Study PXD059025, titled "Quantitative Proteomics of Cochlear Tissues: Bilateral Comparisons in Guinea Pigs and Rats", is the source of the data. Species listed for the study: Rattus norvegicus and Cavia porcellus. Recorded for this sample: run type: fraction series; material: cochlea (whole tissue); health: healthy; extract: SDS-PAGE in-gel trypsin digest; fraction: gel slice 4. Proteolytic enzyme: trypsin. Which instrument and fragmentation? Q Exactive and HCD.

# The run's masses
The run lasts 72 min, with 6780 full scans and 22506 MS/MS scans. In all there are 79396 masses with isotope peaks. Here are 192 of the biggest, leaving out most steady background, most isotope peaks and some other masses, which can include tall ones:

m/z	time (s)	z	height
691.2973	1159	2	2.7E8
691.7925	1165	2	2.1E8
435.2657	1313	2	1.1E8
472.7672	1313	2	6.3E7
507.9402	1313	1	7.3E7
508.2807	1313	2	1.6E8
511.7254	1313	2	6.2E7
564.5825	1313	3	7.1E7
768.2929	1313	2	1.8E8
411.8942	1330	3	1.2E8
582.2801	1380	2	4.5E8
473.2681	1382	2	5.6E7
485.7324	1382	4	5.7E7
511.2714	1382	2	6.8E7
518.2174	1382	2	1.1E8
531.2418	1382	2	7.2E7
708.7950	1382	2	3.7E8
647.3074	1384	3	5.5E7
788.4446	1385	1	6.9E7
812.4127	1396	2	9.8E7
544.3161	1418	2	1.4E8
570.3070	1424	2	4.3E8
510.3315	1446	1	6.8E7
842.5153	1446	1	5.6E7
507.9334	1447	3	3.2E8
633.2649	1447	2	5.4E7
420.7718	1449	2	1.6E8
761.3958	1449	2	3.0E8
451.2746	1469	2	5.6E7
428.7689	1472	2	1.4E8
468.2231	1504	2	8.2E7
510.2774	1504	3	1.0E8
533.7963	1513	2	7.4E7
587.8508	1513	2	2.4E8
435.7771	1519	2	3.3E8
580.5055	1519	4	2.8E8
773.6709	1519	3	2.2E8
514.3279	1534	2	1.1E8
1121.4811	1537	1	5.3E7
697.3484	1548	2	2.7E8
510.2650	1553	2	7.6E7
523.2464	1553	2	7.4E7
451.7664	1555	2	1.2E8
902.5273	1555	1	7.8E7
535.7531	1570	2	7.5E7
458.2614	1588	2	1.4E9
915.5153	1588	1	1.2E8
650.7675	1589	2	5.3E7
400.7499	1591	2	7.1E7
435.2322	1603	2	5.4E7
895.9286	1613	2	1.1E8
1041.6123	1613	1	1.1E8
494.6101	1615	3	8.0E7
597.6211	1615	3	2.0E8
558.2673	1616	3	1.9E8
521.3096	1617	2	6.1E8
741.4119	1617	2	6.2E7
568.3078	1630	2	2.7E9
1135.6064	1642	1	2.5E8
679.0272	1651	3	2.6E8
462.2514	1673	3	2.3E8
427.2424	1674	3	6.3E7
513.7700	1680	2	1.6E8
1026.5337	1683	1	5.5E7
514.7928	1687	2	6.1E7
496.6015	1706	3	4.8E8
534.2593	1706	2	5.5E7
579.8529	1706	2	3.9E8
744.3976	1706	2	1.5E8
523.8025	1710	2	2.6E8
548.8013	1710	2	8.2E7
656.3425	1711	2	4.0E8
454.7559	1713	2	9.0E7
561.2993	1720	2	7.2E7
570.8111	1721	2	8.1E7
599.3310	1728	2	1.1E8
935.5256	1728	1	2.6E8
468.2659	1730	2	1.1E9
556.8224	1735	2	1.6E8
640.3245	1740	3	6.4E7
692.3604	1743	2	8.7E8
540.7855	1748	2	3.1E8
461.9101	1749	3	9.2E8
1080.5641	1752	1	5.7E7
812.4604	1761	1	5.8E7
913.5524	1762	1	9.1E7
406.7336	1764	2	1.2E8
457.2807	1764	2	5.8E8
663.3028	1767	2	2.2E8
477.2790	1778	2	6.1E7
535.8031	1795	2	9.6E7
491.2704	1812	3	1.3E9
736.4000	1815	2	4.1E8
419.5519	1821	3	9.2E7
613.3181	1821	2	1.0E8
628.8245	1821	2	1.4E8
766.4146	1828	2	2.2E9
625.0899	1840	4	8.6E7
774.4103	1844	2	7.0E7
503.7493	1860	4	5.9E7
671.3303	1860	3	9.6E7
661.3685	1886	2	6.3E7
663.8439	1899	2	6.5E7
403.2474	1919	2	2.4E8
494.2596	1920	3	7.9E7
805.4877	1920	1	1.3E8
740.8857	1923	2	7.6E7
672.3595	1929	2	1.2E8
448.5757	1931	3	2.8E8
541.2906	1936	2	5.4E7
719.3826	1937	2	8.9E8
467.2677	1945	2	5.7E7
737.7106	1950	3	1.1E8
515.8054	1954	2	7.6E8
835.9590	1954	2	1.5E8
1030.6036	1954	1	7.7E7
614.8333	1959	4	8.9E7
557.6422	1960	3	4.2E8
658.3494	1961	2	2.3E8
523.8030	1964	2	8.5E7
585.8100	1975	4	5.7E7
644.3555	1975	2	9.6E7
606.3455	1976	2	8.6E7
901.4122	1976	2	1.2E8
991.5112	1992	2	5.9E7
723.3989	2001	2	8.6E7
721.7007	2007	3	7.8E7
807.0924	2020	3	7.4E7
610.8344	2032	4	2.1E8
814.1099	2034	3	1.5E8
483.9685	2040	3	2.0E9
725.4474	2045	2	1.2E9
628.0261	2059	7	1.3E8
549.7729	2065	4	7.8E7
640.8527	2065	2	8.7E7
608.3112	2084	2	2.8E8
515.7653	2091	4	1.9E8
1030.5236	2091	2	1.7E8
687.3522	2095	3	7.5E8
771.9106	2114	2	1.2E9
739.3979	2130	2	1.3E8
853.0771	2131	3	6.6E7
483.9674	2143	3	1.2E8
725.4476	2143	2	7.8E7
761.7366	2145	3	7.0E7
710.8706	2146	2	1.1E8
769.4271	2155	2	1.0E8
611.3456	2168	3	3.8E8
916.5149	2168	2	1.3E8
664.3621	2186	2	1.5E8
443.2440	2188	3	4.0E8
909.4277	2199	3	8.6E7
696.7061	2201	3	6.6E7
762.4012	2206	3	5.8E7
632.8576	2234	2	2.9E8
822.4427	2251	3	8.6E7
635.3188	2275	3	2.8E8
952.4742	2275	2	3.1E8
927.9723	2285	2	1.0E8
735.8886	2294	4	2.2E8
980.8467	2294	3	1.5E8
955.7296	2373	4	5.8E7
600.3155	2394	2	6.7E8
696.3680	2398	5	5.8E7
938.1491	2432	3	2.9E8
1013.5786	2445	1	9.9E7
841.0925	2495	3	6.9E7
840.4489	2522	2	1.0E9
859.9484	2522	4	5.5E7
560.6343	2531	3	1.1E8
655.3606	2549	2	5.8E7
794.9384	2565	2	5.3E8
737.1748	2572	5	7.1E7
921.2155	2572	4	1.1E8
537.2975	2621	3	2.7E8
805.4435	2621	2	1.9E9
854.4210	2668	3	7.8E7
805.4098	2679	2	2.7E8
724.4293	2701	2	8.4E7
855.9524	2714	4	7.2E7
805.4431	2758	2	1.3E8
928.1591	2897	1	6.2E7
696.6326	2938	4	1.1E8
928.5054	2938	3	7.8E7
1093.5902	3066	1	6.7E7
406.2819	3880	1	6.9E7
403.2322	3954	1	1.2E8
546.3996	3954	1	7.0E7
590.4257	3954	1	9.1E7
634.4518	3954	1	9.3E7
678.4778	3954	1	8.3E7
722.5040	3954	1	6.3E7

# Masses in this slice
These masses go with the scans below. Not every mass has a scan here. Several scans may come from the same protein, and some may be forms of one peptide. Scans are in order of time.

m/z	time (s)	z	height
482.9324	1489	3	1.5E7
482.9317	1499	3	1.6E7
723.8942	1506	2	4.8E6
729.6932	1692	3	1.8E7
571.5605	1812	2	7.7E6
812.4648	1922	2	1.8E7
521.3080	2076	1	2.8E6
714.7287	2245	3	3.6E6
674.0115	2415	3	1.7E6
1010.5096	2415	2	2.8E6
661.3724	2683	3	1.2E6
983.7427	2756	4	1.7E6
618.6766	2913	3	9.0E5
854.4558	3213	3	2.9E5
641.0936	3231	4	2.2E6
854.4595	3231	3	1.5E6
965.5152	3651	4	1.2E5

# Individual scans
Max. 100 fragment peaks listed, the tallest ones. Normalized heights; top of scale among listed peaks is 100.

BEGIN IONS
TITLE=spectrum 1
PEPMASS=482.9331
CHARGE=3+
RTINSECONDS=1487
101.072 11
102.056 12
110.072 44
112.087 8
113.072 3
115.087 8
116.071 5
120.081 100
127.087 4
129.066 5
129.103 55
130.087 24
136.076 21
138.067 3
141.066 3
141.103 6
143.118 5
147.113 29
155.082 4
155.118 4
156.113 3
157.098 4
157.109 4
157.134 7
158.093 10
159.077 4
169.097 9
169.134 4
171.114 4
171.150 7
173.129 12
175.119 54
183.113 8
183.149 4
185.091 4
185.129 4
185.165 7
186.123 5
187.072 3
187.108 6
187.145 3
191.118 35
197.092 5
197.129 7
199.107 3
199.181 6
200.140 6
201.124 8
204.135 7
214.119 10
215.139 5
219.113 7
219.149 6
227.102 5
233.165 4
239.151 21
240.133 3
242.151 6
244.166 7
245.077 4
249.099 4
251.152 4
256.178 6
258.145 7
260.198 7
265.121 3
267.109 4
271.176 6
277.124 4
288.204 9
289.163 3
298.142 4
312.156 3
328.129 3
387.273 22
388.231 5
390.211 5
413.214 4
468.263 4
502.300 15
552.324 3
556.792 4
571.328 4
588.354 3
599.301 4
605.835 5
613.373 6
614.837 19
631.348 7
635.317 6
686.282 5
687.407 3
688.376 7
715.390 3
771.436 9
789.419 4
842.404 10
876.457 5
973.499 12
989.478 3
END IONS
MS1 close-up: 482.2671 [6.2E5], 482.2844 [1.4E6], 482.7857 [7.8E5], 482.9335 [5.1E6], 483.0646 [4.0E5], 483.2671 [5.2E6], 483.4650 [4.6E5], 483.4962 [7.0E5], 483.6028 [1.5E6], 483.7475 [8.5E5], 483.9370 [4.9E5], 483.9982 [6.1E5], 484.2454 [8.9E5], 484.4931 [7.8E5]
Fragment matches: y1 +R at 175.119, y2 +I at 288.204, y3 +V at 387.273, y4 +D at 502.300, y5 +E at 631.348, y7 +GT at 789.419, y9 +PS at 973.499, y11++ +VR at 614.837, y12++ +F at 688.376, b2 +AF at 219.113, b7 at 715.390, y1-H2O at 157.109, y1-NH3 at 158.093, y2-NH3 at 271.176, y10-NH3++ at 556.792, y11-H2O++ at 605.835, a2 at 191.118, E immonium at 102.056, R-NH3 immonium at 112.087, F immonium at 120.081
Assignment: AFVRPSGTEDVIR (confidence 0.99)

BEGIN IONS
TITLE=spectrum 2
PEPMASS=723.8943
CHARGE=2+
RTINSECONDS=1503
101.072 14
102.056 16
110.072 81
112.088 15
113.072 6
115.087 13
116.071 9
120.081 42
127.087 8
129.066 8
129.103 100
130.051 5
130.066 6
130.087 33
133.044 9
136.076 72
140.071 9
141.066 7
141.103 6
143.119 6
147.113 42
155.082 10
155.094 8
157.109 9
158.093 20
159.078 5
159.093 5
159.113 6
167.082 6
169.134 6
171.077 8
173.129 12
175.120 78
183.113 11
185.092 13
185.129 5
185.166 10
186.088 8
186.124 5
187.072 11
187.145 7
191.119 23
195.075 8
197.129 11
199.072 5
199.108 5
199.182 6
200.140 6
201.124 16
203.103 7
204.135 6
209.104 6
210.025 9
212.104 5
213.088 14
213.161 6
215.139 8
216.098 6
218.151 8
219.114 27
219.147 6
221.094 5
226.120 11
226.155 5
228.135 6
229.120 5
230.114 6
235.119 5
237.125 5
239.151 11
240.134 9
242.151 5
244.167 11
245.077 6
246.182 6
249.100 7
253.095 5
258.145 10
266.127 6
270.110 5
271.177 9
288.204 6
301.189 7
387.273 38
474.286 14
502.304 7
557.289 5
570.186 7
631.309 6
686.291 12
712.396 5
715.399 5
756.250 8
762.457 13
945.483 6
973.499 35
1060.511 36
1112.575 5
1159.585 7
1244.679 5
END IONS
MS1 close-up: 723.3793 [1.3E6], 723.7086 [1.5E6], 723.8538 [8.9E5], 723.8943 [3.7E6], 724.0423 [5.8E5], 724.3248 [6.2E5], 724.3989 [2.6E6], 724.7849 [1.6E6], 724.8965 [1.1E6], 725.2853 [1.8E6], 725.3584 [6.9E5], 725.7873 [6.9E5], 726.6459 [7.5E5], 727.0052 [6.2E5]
Same neutral mass as scan 1, at another charge and at about the same time. Shared peaks include that scan's b2, b7, y1, y2, y3, y4 and y9.
Fragment matches: y1 +R at 175.120, y2 +I at 288.204, y3 +V at 387.273, y4 +D at 502.304, y9 at 973.499, b2 +AF at 219.114, b4 +VR at 474.286, b7 +PSG at 715.399, b9 +TE at 945.483, b10 +D at 1060.511, b11 +V at 1159.585, y1-H2O at 157.109, y1-NH3 at 158.093, y2-NH3 at 271.177, y10-NH3 at 1112.575, a2 at 191.119, E immonium at 102.056, R-NH3 immonium at 112.088, F immonium at 120.081
Assignment: AFVRPSGTEDVIR (confidence 0.99)

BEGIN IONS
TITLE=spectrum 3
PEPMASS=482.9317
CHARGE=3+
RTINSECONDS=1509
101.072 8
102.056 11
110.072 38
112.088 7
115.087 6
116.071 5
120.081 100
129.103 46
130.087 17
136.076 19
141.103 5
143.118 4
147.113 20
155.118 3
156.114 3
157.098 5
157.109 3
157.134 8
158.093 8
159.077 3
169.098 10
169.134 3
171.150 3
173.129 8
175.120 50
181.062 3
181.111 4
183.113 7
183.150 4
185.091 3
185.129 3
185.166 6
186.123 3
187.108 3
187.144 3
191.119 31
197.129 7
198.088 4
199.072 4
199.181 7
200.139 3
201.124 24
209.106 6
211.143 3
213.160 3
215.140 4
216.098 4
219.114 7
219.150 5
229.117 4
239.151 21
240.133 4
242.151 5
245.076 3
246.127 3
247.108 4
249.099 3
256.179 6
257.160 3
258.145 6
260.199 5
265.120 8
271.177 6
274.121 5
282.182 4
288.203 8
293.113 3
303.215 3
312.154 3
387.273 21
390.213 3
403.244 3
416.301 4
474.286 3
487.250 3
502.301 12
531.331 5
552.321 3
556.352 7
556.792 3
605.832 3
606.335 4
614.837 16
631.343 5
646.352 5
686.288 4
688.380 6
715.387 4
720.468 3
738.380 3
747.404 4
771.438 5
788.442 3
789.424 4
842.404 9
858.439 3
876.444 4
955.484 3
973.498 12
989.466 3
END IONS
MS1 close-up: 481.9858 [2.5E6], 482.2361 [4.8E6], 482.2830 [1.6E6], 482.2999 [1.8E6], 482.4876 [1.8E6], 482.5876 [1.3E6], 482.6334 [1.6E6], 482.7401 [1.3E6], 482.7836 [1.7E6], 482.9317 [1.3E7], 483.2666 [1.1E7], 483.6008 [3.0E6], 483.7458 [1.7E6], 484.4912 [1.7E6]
Same neutral mass as scan 2, in a different charge state and at about the same time. Recurring here: scan 2's b2, b4, b7, y1, y2, y3, y4 and y9.
Fragment matches: y1 +R at 175.120, y2 +I at 288.203, y3 +V at 387.273, y4 +D at 502.301, y5 +E at 631.343, y8 +SGT at 876.444, y9 +P at 973.498, y9++ at 487.250, y11++ +VR at 614.837, y12++ +F at 688.380, b2 +AF at 219.114, b4 +VR at 474.286, b7 +PSG at 715.387, y1-H2O at 157.109, y1-NH3 at 158.093, y2-NH3 at 271.177, y8-H2O at 858.439, y9-H2O at 955.484, y10-NH3++ at 556.792, y11-H2O++ at 605.832, a2 at 191.119, internal-FVR at 403.244, E immonium at 102.056, R-NH3 immonium at 112.088, F immonium at 120.081, y11-H2O++ 13C at 606.335
Assignment: AFVRPSGTEDVIR (confidence 0.99)

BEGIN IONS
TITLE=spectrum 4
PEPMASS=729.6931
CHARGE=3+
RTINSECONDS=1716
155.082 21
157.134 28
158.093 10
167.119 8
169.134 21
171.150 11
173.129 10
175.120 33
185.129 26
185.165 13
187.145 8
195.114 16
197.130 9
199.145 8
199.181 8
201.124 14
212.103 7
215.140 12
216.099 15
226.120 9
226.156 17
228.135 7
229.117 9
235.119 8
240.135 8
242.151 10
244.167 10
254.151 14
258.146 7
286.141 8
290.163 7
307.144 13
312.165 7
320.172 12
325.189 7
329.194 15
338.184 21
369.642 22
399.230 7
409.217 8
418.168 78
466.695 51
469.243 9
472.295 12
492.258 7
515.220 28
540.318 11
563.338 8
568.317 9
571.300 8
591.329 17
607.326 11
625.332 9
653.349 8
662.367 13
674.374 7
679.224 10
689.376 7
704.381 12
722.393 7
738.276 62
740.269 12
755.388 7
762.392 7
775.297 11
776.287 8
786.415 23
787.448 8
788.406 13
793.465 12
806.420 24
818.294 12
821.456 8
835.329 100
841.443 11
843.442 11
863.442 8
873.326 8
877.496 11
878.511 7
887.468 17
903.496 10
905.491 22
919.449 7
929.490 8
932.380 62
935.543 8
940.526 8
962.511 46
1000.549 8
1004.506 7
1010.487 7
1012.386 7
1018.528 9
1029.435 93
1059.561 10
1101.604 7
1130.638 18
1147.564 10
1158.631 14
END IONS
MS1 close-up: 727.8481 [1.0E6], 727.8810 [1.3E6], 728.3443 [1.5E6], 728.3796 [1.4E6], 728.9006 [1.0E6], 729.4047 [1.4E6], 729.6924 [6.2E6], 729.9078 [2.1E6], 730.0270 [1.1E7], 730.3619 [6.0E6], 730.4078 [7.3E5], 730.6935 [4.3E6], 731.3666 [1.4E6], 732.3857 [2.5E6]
Fragment matches: -
Assignment: no confident match

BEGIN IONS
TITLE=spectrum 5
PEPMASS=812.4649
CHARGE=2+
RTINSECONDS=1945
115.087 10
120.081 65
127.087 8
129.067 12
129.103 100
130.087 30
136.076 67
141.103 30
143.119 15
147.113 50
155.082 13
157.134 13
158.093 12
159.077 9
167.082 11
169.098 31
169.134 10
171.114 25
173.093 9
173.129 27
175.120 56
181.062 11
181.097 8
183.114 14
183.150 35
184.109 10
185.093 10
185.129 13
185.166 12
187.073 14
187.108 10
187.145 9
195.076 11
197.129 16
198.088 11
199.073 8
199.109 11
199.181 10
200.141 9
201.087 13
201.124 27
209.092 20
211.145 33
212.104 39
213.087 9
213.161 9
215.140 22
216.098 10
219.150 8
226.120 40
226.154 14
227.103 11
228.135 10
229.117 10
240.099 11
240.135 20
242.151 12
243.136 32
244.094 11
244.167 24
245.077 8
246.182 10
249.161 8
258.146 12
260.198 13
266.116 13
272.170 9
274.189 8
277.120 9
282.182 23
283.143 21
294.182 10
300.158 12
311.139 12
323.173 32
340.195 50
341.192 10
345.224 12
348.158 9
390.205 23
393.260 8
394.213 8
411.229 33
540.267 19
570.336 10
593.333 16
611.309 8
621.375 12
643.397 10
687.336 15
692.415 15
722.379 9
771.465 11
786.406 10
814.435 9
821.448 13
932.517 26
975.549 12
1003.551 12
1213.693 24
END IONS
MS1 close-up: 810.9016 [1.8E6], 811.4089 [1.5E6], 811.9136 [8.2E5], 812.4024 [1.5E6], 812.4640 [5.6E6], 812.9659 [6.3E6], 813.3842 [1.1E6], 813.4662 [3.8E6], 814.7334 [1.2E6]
Fragment matches: -
Assignment: no reliable match

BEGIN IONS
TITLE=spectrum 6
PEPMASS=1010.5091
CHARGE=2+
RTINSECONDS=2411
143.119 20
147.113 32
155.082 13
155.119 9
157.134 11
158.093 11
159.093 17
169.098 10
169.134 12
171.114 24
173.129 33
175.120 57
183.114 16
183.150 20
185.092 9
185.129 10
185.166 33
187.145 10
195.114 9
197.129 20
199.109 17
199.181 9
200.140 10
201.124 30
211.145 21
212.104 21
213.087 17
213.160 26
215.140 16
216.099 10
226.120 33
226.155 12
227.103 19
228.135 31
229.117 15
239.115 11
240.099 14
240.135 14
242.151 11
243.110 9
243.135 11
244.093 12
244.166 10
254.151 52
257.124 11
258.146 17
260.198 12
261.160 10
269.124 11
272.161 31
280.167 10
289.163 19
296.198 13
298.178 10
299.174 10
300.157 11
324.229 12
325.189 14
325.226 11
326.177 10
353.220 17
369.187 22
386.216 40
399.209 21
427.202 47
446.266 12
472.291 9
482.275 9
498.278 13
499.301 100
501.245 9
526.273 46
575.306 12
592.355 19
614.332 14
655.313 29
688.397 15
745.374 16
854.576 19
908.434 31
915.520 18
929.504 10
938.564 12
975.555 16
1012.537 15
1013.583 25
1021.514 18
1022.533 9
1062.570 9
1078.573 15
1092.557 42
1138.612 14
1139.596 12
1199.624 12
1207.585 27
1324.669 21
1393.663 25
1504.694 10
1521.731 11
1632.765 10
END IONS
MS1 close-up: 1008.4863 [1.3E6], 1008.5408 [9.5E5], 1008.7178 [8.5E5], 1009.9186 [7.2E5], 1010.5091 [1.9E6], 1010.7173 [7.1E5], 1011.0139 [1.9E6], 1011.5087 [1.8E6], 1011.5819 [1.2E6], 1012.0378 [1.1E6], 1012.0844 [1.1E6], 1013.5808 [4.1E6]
Fragment matches: y1 +R at 175.120, y2 +N at 289.163, y3 +P at 386.216, y4 +L at 499.301, y5 +D at 614.332, y6 +M at 745.374, y7 +Y at 908.434, y8 +L at 1021.514, y9 +A at 1092.557, y10 +D at 1207.585, y11 +W at 1393.663, b2 +GL at 171.114, b3 +T at 272.161, y1-NH3 at 158.093, y3-NH3 at 369.187, y4-NH3 at 482.275, y13-NH3 at 1632.765, b3-H2O at 254.151, b4-H2O at 353.220, b13-NH3 at 1504.694, a2 at 143.119, a3 at 244.166, internal-DAL at 300.157, internal-LPN at 325.189, W immonium at 159.093
Assignment: GLTVQQWDALYMDLPNR (confidence 0.99)

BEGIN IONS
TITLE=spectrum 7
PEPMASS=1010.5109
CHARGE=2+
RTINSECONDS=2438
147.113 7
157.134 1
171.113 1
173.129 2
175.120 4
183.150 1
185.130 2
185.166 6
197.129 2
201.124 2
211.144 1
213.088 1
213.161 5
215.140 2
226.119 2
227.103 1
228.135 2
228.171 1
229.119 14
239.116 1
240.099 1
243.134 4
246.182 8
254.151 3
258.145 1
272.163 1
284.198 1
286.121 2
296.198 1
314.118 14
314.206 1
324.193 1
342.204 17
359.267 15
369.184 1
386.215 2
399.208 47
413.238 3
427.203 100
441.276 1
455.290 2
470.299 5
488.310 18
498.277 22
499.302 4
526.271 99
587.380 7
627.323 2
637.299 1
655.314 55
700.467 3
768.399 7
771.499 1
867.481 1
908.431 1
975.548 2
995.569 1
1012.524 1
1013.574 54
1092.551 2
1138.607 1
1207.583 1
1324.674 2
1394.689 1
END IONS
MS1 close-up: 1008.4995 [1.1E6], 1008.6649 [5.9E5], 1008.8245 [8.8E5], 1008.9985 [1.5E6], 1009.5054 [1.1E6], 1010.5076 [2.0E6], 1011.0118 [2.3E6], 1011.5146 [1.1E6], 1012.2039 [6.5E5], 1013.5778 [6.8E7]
The same precursor as scan 6 and at about the same time. Recurring here: that scan's b2, b3, y1, y3, y4, y7, y9 and y10.
Fragment matches: y1 +R at 175.120, y3 +PN at 386.215, y4 +L at 499.302, y7 +YMD at 908.431, y9 +AL at 1092.551, y10 +D at 1207.583, b2 +GL at 171.113, b3 +T at 272.163, y3-NH3 at 369.184, b3-H2O at 254.151
Assignment: GLTVQQWDALYMDLPNR (confidence 0.90)

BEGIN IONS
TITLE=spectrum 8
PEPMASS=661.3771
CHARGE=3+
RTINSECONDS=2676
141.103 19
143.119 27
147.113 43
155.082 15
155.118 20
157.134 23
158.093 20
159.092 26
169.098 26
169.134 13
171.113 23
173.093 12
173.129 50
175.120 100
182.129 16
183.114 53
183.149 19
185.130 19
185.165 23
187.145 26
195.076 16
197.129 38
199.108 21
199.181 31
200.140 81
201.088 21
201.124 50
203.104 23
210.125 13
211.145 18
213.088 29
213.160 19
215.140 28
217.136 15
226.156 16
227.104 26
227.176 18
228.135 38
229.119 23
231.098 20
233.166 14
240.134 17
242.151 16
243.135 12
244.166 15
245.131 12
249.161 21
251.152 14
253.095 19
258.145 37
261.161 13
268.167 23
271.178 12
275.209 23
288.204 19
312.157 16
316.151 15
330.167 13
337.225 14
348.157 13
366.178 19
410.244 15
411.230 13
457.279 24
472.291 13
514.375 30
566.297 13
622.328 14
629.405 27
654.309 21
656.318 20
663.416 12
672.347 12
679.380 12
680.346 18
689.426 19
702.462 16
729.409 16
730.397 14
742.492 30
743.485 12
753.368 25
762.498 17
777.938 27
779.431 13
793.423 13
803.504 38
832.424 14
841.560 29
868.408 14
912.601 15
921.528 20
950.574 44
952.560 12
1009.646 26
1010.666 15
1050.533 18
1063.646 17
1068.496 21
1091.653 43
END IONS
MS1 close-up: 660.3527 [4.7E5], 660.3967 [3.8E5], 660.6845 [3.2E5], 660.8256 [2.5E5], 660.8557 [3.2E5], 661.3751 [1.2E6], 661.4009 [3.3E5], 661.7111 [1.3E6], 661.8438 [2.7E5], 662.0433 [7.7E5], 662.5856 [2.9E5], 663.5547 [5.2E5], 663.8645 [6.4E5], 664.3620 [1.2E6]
Fragment matches: y1 +K at 147.113, y2 +K at 275.209, y6 at 689.426, y13++ at 729.409, y14++ +P at 777.938, b2 +QV at 228.135, b7 at 679.380, b2-H2O at 210.125, b4-H2O at 410.244, a2 at 200.140
Assignment: QVVTPPGLQEMISDLVKK (confidence 0.90)

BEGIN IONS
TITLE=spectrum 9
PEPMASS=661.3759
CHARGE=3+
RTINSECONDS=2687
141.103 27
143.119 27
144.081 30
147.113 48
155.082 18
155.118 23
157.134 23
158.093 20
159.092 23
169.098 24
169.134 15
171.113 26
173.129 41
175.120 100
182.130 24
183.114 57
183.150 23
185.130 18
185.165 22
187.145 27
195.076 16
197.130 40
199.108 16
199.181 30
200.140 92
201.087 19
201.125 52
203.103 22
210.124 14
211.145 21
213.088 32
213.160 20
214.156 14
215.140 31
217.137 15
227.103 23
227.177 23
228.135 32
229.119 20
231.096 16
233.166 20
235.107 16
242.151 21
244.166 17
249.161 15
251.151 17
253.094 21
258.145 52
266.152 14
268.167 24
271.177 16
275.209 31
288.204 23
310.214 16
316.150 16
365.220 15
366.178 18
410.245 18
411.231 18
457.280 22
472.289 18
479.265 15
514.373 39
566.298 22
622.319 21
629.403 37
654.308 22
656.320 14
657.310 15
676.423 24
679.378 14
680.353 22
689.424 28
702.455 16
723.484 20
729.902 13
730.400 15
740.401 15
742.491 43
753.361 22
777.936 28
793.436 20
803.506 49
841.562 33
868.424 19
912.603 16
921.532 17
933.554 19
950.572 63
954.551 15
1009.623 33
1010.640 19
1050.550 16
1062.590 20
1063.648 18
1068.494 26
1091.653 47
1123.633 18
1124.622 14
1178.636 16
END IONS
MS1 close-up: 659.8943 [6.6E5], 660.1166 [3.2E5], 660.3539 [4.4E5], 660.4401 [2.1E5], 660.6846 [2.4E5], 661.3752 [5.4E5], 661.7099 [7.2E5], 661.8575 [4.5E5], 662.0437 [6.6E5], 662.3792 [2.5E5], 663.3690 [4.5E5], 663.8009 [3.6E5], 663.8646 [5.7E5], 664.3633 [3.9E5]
Same precursor as scan 8 and at about the same time. Recurring here: that scan's b2, b7, y1, y2, y6 and y14++.
Fragment matches: y1 +K at 147.113, y2 +K at 275.209, y6 at 689.424, y8 +MI at 933.554, y9 +E at 1062.590, y14++ at 777.936, b2 +QV at 228.135, b7 at 679.378, b2-H2O at 210.124, b4-H2O at 410.245, a2 at 200.140
Assignment: QVVTPPGLQEMISDLVKK (confidence 0.90)

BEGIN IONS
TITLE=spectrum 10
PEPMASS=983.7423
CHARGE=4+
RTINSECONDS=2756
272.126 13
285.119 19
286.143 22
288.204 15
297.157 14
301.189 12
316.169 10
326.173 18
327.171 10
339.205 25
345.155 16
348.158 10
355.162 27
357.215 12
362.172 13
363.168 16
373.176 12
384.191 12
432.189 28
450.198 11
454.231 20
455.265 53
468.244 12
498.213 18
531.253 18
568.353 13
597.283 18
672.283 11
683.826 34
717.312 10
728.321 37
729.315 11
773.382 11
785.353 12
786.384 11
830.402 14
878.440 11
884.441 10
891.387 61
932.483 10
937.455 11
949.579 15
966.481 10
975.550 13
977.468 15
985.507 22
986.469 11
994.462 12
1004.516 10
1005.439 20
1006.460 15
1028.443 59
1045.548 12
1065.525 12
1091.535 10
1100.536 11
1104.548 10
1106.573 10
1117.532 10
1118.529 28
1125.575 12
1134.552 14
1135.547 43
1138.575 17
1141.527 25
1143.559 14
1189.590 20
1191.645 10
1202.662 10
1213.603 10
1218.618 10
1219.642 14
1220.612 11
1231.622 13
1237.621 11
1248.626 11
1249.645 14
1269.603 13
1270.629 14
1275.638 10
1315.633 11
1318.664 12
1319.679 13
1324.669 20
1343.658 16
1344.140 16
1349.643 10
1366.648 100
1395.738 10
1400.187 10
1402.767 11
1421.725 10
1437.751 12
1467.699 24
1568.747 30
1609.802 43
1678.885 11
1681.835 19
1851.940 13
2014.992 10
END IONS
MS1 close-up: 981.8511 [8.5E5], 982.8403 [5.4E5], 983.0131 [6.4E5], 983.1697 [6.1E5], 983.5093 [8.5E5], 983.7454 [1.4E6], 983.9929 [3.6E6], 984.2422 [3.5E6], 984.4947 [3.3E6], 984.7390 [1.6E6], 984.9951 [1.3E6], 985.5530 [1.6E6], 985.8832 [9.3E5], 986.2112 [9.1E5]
Fragment matches: y3 +YC(cam)R at 498.213, y4 +V at 597.283, y5 +M at 728.321, y6 +Y at 891.387, y7 +H at 1028.443, y8 +L at 1141.527, y9 +Q at 1269.603, y10 +P at 1366.648, y10++ at 683.826, y11 +T at 1467.699, y12 +T at 1568.747, y13 +L at 1681.835, y15 +GL at 1851.940, y16 +Y at 2014.992, y17++ +D at 1065.525, y23++ at 1400.187, b3 +FSQ at 363.168, b4 +S at 450.198, b3-H2O at 345.155, b4-H2O at 432.189, b5-H2O at 531.253, b21-NH3++ at 1117.532, internal-DGV at 272.126, internal-IDG at 286.143, internal-TPQ at 327.171, internal-PQL at 339.205, internal-GVTV at 357.215, internal-DGVT at 373.176
Assignment: FSQSVIDGVTVLGSQFHDYGLLTTPQLHYMVYC(cam)R (confidence 0.99)

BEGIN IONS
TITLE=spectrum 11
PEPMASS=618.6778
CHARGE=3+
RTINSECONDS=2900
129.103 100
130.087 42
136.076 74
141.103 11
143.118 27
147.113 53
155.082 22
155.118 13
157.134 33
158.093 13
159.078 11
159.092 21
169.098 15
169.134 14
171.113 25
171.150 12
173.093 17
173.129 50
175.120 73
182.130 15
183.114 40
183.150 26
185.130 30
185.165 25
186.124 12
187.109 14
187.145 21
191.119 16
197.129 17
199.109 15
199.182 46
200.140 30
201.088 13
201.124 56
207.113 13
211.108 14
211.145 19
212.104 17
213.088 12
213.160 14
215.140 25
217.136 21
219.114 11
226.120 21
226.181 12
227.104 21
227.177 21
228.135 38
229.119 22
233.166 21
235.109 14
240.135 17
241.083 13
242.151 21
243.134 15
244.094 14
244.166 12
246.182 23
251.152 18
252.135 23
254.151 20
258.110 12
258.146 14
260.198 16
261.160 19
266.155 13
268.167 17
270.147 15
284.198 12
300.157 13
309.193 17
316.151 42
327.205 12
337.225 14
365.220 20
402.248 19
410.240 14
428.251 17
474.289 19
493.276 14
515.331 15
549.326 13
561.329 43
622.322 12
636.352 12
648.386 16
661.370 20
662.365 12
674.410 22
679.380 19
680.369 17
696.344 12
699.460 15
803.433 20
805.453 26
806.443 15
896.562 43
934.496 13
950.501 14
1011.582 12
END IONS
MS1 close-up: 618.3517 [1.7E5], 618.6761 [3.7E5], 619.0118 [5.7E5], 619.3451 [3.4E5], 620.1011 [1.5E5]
Relative to scan 9, the neutral mass is about 128.09 Da lighter. The peaks in common include scan 9's b2, b7 and y1. Moved by the same mass: that scan's y6 to 561.329 (y5 here), y8 to 805.453 (y7 here), y9 to 934.496 (y8 here).
Fragment matches: y1 +K at 147.113, y2 +V at 246.182, y5 +SDL at 561.329, y6 +I at 674.410, y7 +M at 805.453, y8 +E at 934.496, b2 +QV at 228.135, b3 +V at 327.205, b4 +T at 428.251, b7 +PPG at 679.380, y1-H2O at 129.103, y1-NH3 at 130.087, b2-NH3 at 211.108, b3-H2O at 309.193, b4-H2O at 410.240, b7-H2O at 661.370, a2 at 200.140
Assignment: QVVTPPGLQEMISDLVK (confidence 0.99)

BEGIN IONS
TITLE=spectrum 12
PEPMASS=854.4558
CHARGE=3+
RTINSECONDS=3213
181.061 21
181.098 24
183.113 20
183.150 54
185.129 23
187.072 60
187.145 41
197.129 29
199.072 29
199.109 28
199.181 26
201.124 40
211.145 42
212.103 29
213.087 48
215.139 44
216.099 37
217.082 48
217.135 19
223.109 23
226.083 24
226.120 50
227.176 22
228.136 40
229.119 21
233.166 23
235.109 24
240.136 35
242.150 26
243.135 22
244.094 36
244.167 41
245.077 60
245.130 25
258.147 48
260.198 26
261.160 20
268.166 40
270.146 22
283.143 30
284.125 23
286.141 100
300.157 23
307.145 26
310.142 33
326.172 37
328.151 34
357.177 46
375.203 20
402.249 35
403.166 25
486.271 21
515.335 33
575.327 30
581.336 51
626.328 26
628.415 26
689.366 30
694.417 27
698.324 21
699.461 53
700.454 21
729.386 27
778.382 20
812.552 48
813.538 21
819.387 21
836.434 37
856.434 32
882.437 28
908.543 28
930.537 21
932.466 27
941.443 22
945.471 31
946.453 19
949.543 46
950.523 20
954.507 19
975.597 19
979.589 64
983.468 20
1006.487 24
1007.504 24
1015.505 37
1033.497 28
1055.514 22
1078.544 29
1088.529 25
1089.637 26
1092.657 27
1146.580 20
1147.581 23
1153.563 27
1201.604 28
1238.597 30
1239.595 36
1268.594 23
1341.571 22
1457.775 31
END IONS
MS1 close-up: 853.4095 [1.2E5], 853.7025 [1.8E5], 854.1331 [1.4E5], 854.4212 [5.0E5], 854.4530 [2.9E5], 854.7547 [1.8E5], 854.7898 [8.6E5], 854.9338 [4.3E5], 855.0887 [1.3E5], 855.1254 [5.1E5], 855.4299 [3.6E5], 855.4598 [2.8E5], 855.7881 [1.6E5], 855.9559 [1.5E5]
Fragment matches: y2 +LK at 260.198, y5 +SSF at 581.336, y6 +I at 694.417, y8 +TL at 908.543, y9 +A at 979.589, y10 +I at 1092.657, b2 +NE at 244.094, b12 at 1341.571, b2-H2O at 226.083, a2 at 216.099
Assignment: NEDGQFHLIDGDKIATLISSFLK (confidence 0.90)

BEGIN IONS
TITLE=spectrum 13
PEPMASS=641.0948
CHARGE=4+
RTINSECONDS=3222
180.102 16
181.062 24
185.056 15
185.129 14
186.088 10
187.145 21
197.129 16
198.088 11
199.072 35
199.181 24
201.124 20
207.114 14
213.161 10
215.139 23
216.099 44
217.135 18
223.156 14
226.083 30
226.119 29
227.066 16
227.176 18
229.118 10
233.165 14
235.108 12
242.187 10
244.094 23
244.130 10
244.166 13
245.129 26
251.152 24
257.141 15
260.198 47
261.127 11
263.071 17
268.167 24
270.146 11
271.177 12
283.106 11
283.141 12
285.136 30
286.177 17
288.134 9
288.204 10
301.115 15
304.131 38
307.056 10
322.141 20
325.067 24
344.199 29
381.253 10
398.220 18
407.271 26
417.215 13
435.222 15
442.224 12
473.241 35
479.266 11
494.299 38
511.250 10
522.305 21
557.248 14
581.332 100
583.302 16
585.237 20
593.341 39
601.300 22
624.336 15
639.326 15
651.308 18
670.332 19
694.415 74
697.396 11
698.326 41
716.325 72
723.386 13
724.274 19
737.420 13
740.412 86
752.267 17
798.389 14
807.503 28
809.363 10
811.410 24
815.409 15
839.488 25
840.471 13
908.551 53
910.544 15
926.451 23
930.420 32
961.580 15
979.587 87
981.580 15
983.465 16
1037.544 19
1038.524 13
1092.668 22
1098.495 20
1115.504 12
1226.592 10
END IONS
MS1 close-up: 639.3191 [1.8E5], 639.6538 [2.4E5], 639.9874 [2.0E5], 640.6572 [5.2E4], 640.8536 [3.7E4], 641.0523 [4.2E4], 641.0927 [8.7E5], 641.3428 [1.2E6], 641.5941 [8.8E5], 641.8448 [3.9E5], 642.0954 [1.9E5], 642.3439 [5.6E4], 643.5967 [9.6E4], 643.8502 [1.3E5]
Same neutral mass as scan 12, in a different charge state and at about the same time. The peaks in common include that scan's b2, y2, y5, y6, y8, y9 and y10.
Fragment matches: y2 +LK at 260.198, y3 +F at 407.271, y4 +S at 494.299, y5 +S at 581.332, y6 +I at 694.415, y7 +L at 807.503, y8 +T at 908.551, y9 +A at 979.587, y10 +I at 1092.668, b2 +NE at 244.094, y2-H2O at 242.187, y9-H2O at 961.580, b2-H2O at 226.083, b2-NH3 at 227.066, a2 at 216.099, internal-IAT-H2O at 268.167, internal-IAT at 286.177, internal-DGQ at 301.115, internal-SSF-H2O at 304.131, internal-SSF at 322.141, internal-FHL at 398.220, internal-ISSF at 435.222, internal-HLID at 479.266
Assignment: NEDGQFHLIDGDKIATLISSFLK (confidence 0.90)

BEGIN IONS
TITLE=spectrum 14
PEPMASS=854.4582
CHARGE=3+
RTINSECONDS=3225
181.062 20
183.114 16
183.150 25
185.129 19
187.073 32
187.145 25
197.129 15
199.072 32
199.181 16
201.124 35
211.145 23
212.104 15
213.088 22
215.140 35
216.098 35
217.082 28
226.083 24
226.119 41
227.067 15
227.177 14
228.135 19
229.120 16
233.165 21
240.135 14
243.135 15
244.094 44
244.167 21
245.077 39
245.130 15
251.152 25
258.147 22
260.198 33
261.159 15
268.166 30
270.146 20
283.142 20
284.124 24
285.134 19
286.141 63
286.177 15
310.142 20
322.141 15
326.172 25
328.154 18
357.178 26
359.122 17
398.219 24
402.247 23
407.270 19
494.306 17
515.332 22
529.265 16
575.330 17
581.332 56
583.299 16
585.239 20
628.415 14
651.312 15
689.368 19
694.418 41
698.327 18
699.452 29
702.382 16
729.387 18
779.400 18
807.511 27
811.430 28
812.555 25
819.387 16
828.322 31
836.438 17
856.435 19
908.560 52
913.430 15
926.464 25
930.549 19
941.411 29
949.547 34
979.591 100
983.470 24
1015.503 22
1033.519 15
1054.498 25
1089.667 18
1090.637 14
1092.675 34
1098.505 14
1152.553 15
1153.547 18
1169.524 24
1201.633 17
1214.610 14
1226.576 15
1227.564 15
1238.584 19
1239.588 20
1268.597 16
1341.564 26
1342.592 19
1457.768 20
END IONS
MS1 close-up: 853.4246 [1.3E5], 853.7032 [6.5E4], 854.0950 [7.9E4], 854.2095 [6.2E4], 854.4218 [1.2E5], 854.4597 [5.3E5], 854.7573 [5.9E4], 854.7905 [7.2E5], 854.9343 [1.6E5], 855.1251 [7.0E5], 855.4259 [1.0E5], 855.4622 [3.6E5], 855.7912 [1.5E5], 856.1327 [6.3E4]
The same neutral mass as scan 13, at another charge and at about the same time. Recurring here: that scan's y3, y4, y5, y6, y7, y8, y9 and y10.
Fragment matches: y2 +LK at 260.198, y3 +F at 407.270, y4 +S at 494.306, y5 +S at 581.332, y6 +I at 694.418, y7 +L at 807.511, y8 +T at 908.560, y9 +A at 979.591, y10 +I at 1092.675, b2 +NE at 244.094, b3 +D at 359.122, b7 at 828.322, b8 +L at 941.411, b9 +I at 1054.498, b10 +D at 1169.524, b12 +GD at 1341.564, b2-H2O at 226.083, b2-NH3 at 227.067, a2 at 216.098, internal-IAT-H2O at 268.166, internal-IDG at 286.141, internal-IAT at 286.177, internal-SSF at 322.141, internal-FHL at 398.219
Assignment: NEDGQFHLIDGDKIATLISSFLK (confidence 0.99)

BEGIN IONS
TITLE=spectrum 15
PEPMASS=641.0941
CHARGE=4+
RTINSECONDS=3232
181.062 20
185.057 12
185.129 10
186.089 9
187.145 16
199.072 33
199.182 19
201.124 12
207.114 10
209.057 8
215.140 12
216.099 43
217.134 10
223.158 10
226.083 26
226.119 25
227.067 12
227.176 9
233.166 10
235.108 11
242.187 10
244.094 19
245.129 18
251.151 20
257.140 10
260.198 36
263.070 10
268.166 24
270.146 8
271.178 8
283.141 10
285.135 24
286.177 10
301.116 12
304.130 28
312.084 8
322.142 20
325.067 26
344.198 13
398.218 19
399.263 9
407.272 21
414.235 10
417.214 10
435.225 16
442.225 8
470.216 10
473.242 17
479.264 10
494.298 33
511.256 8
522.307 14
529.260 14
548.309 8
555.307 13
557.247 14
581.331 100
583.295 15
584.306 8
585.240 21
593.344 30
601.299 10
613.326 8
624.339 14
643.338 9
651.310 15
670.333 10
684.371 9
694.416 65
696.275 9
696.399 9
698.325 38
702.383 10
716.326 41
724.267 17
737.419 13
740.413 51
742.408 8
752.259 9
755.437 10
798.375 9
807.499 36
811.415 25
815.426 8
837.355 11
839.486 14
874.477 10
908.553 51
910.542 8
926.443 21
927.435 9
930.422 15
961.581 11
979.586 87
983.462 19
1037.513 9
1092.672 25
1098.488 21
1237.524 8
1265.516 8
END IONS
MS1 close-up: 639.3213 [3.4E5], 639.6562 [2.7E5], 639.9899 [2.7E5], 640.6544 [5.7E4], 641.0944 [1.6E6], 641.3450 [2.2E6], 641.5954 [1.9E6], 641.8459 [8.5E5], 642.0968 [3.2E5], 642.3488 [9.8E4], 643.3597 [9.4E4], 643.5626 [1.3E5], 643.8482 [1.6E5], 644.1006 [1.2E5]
Same neutral mass as scan 12, in a different charge state and at about the same time. The peaks in common include that scan's b2, y2, y5, y6, y8, y9 and y10.
Fragment matches: y2 +LK at 260.198, y3 +F at 407.272, y4 +S at 494.298, y5 +S at 581.331, y6 +I at 694.416, y7 +L at 807.499, y8 +T at 908.553, y9 +A at 979.586, y10 +I at 1092.672, b2 +NE at 244.094, y2-H2O at 242.187, y9-H2O at 961.581, b2-H2O at 226.083, b2-NH3 at 227.067, a2 at 216.099, internal-IAT-H2O at 268.166, internal-IAT at 286.177, internal-DGQ at 301.116, internal-SSF-H2O at 304.130, internal-SSF at 322.142, internal-FHL at 398.218, internal-IATL at 399.263, internal-GDKI at 414.235, internal-ISSF at 435.225, internal-GQFH at 470.216, internal-HLID at 479.264
Assignment: NEDGQFHLIDGDKIATLISSFLK (confidence 0.90)

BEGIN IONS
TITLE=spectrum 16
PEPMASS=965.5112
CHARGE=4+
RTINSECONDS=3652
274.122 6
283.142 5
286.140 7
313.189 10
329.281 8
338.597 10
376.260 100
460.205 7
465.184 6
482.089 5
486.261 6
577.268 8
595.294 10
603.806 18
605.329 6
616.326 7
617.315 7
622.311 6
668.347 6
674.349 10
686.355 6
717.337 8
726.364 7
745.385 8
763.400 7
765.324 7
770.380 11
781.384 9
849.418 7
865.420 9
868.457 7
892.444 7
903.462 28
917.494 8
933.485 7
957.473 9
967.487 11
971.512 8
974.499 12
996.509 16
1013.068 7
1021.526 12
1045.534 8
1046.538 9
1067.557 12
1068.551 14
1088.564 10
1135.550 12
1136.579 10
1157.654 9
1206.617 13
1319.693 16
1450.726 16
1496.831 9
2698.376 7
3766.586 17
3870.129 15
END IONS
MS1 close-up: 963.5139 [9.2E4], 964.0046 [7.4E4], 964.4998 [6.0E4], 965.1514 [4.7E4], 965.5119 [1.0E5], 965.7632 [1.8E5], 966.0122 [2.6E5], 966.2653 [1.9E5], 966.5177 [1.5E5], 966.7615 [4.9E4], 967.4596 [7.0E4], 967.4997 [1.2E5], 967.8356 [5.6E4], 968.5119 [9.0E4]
Fragment matches: y5 at 617.315, y6 +G at 674.349, y7 +A at 745.385, y9 +GT at 903.462, y10 +A at 974.499, y11 +A at 1045.534, b2 +SW at 274.122, b10 at 1021.526, b11 +N at 1135.550, b12 +A at 1206.617, b12++ at 603.806, b13 +L at 1319.693, b14 +M at 1450.726, y4-NH3 at 486.261, y10-NH3 at 957.473, b12-NH3++ at 595.294, internal-LQA at 313.189, y11 13C at 1046.538
Assignment: SWAGAIHAQVNALMPWVKDELQALLAAAGTAGNQDIK (confidence 0.90)

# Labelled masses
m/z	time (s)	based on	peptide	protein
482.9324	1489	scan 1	AFVRPSGTEDVIR	PGM3
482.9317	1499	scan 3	AFVRPSGTEDVIR	PGM3
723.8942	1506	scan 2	AFVRPSGTEDVIR	PGM3
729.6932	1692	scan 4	no label	-
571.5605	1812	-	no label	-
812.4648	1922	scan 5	no label	-
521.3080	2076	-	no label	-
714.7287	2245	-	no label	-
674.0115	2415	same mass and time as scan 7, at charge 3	GLTVQQWDALYMDLPNR	PGM3
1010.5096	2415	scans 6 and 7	GLTVQQWDALYMDLPNR	PGM3
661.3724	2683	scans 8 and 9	QVVTPPGLQEMISDLVKK	PGM3
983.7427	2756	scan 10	FSQSVIDGVTVLGSQFHDYGLLTTPQLHYMVYC(cam)R	PGM3
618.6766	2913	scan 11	QVVTPPGLQEMISDLVK	PGM3
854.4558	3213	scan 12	NEDGQFHLIDGDKIATLISSFLK	PGM3
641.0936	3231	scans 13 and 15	NEDGQFHLIDGDKIATLISSFLK	PGM3
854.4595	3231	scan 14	NEDGQFHLIDGDKIATLISSFLK	PGM3
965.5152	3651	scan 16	SWAGAIHAQVNALMPWVKDELQALLAAAGTAGNQDIK	SNTA1

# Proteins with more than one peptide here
- Scans 1, 2, 3, 6, 7, 8, 9, 10, 11, 12, 13, 14 and 15: 6 peptides of Phosphoacetylglucosamine mutase (PGM3, A0A286XR47). These scans cover residues 136-169, 288-310, 434-450, 470-487 and 493-505 of its 544 residues.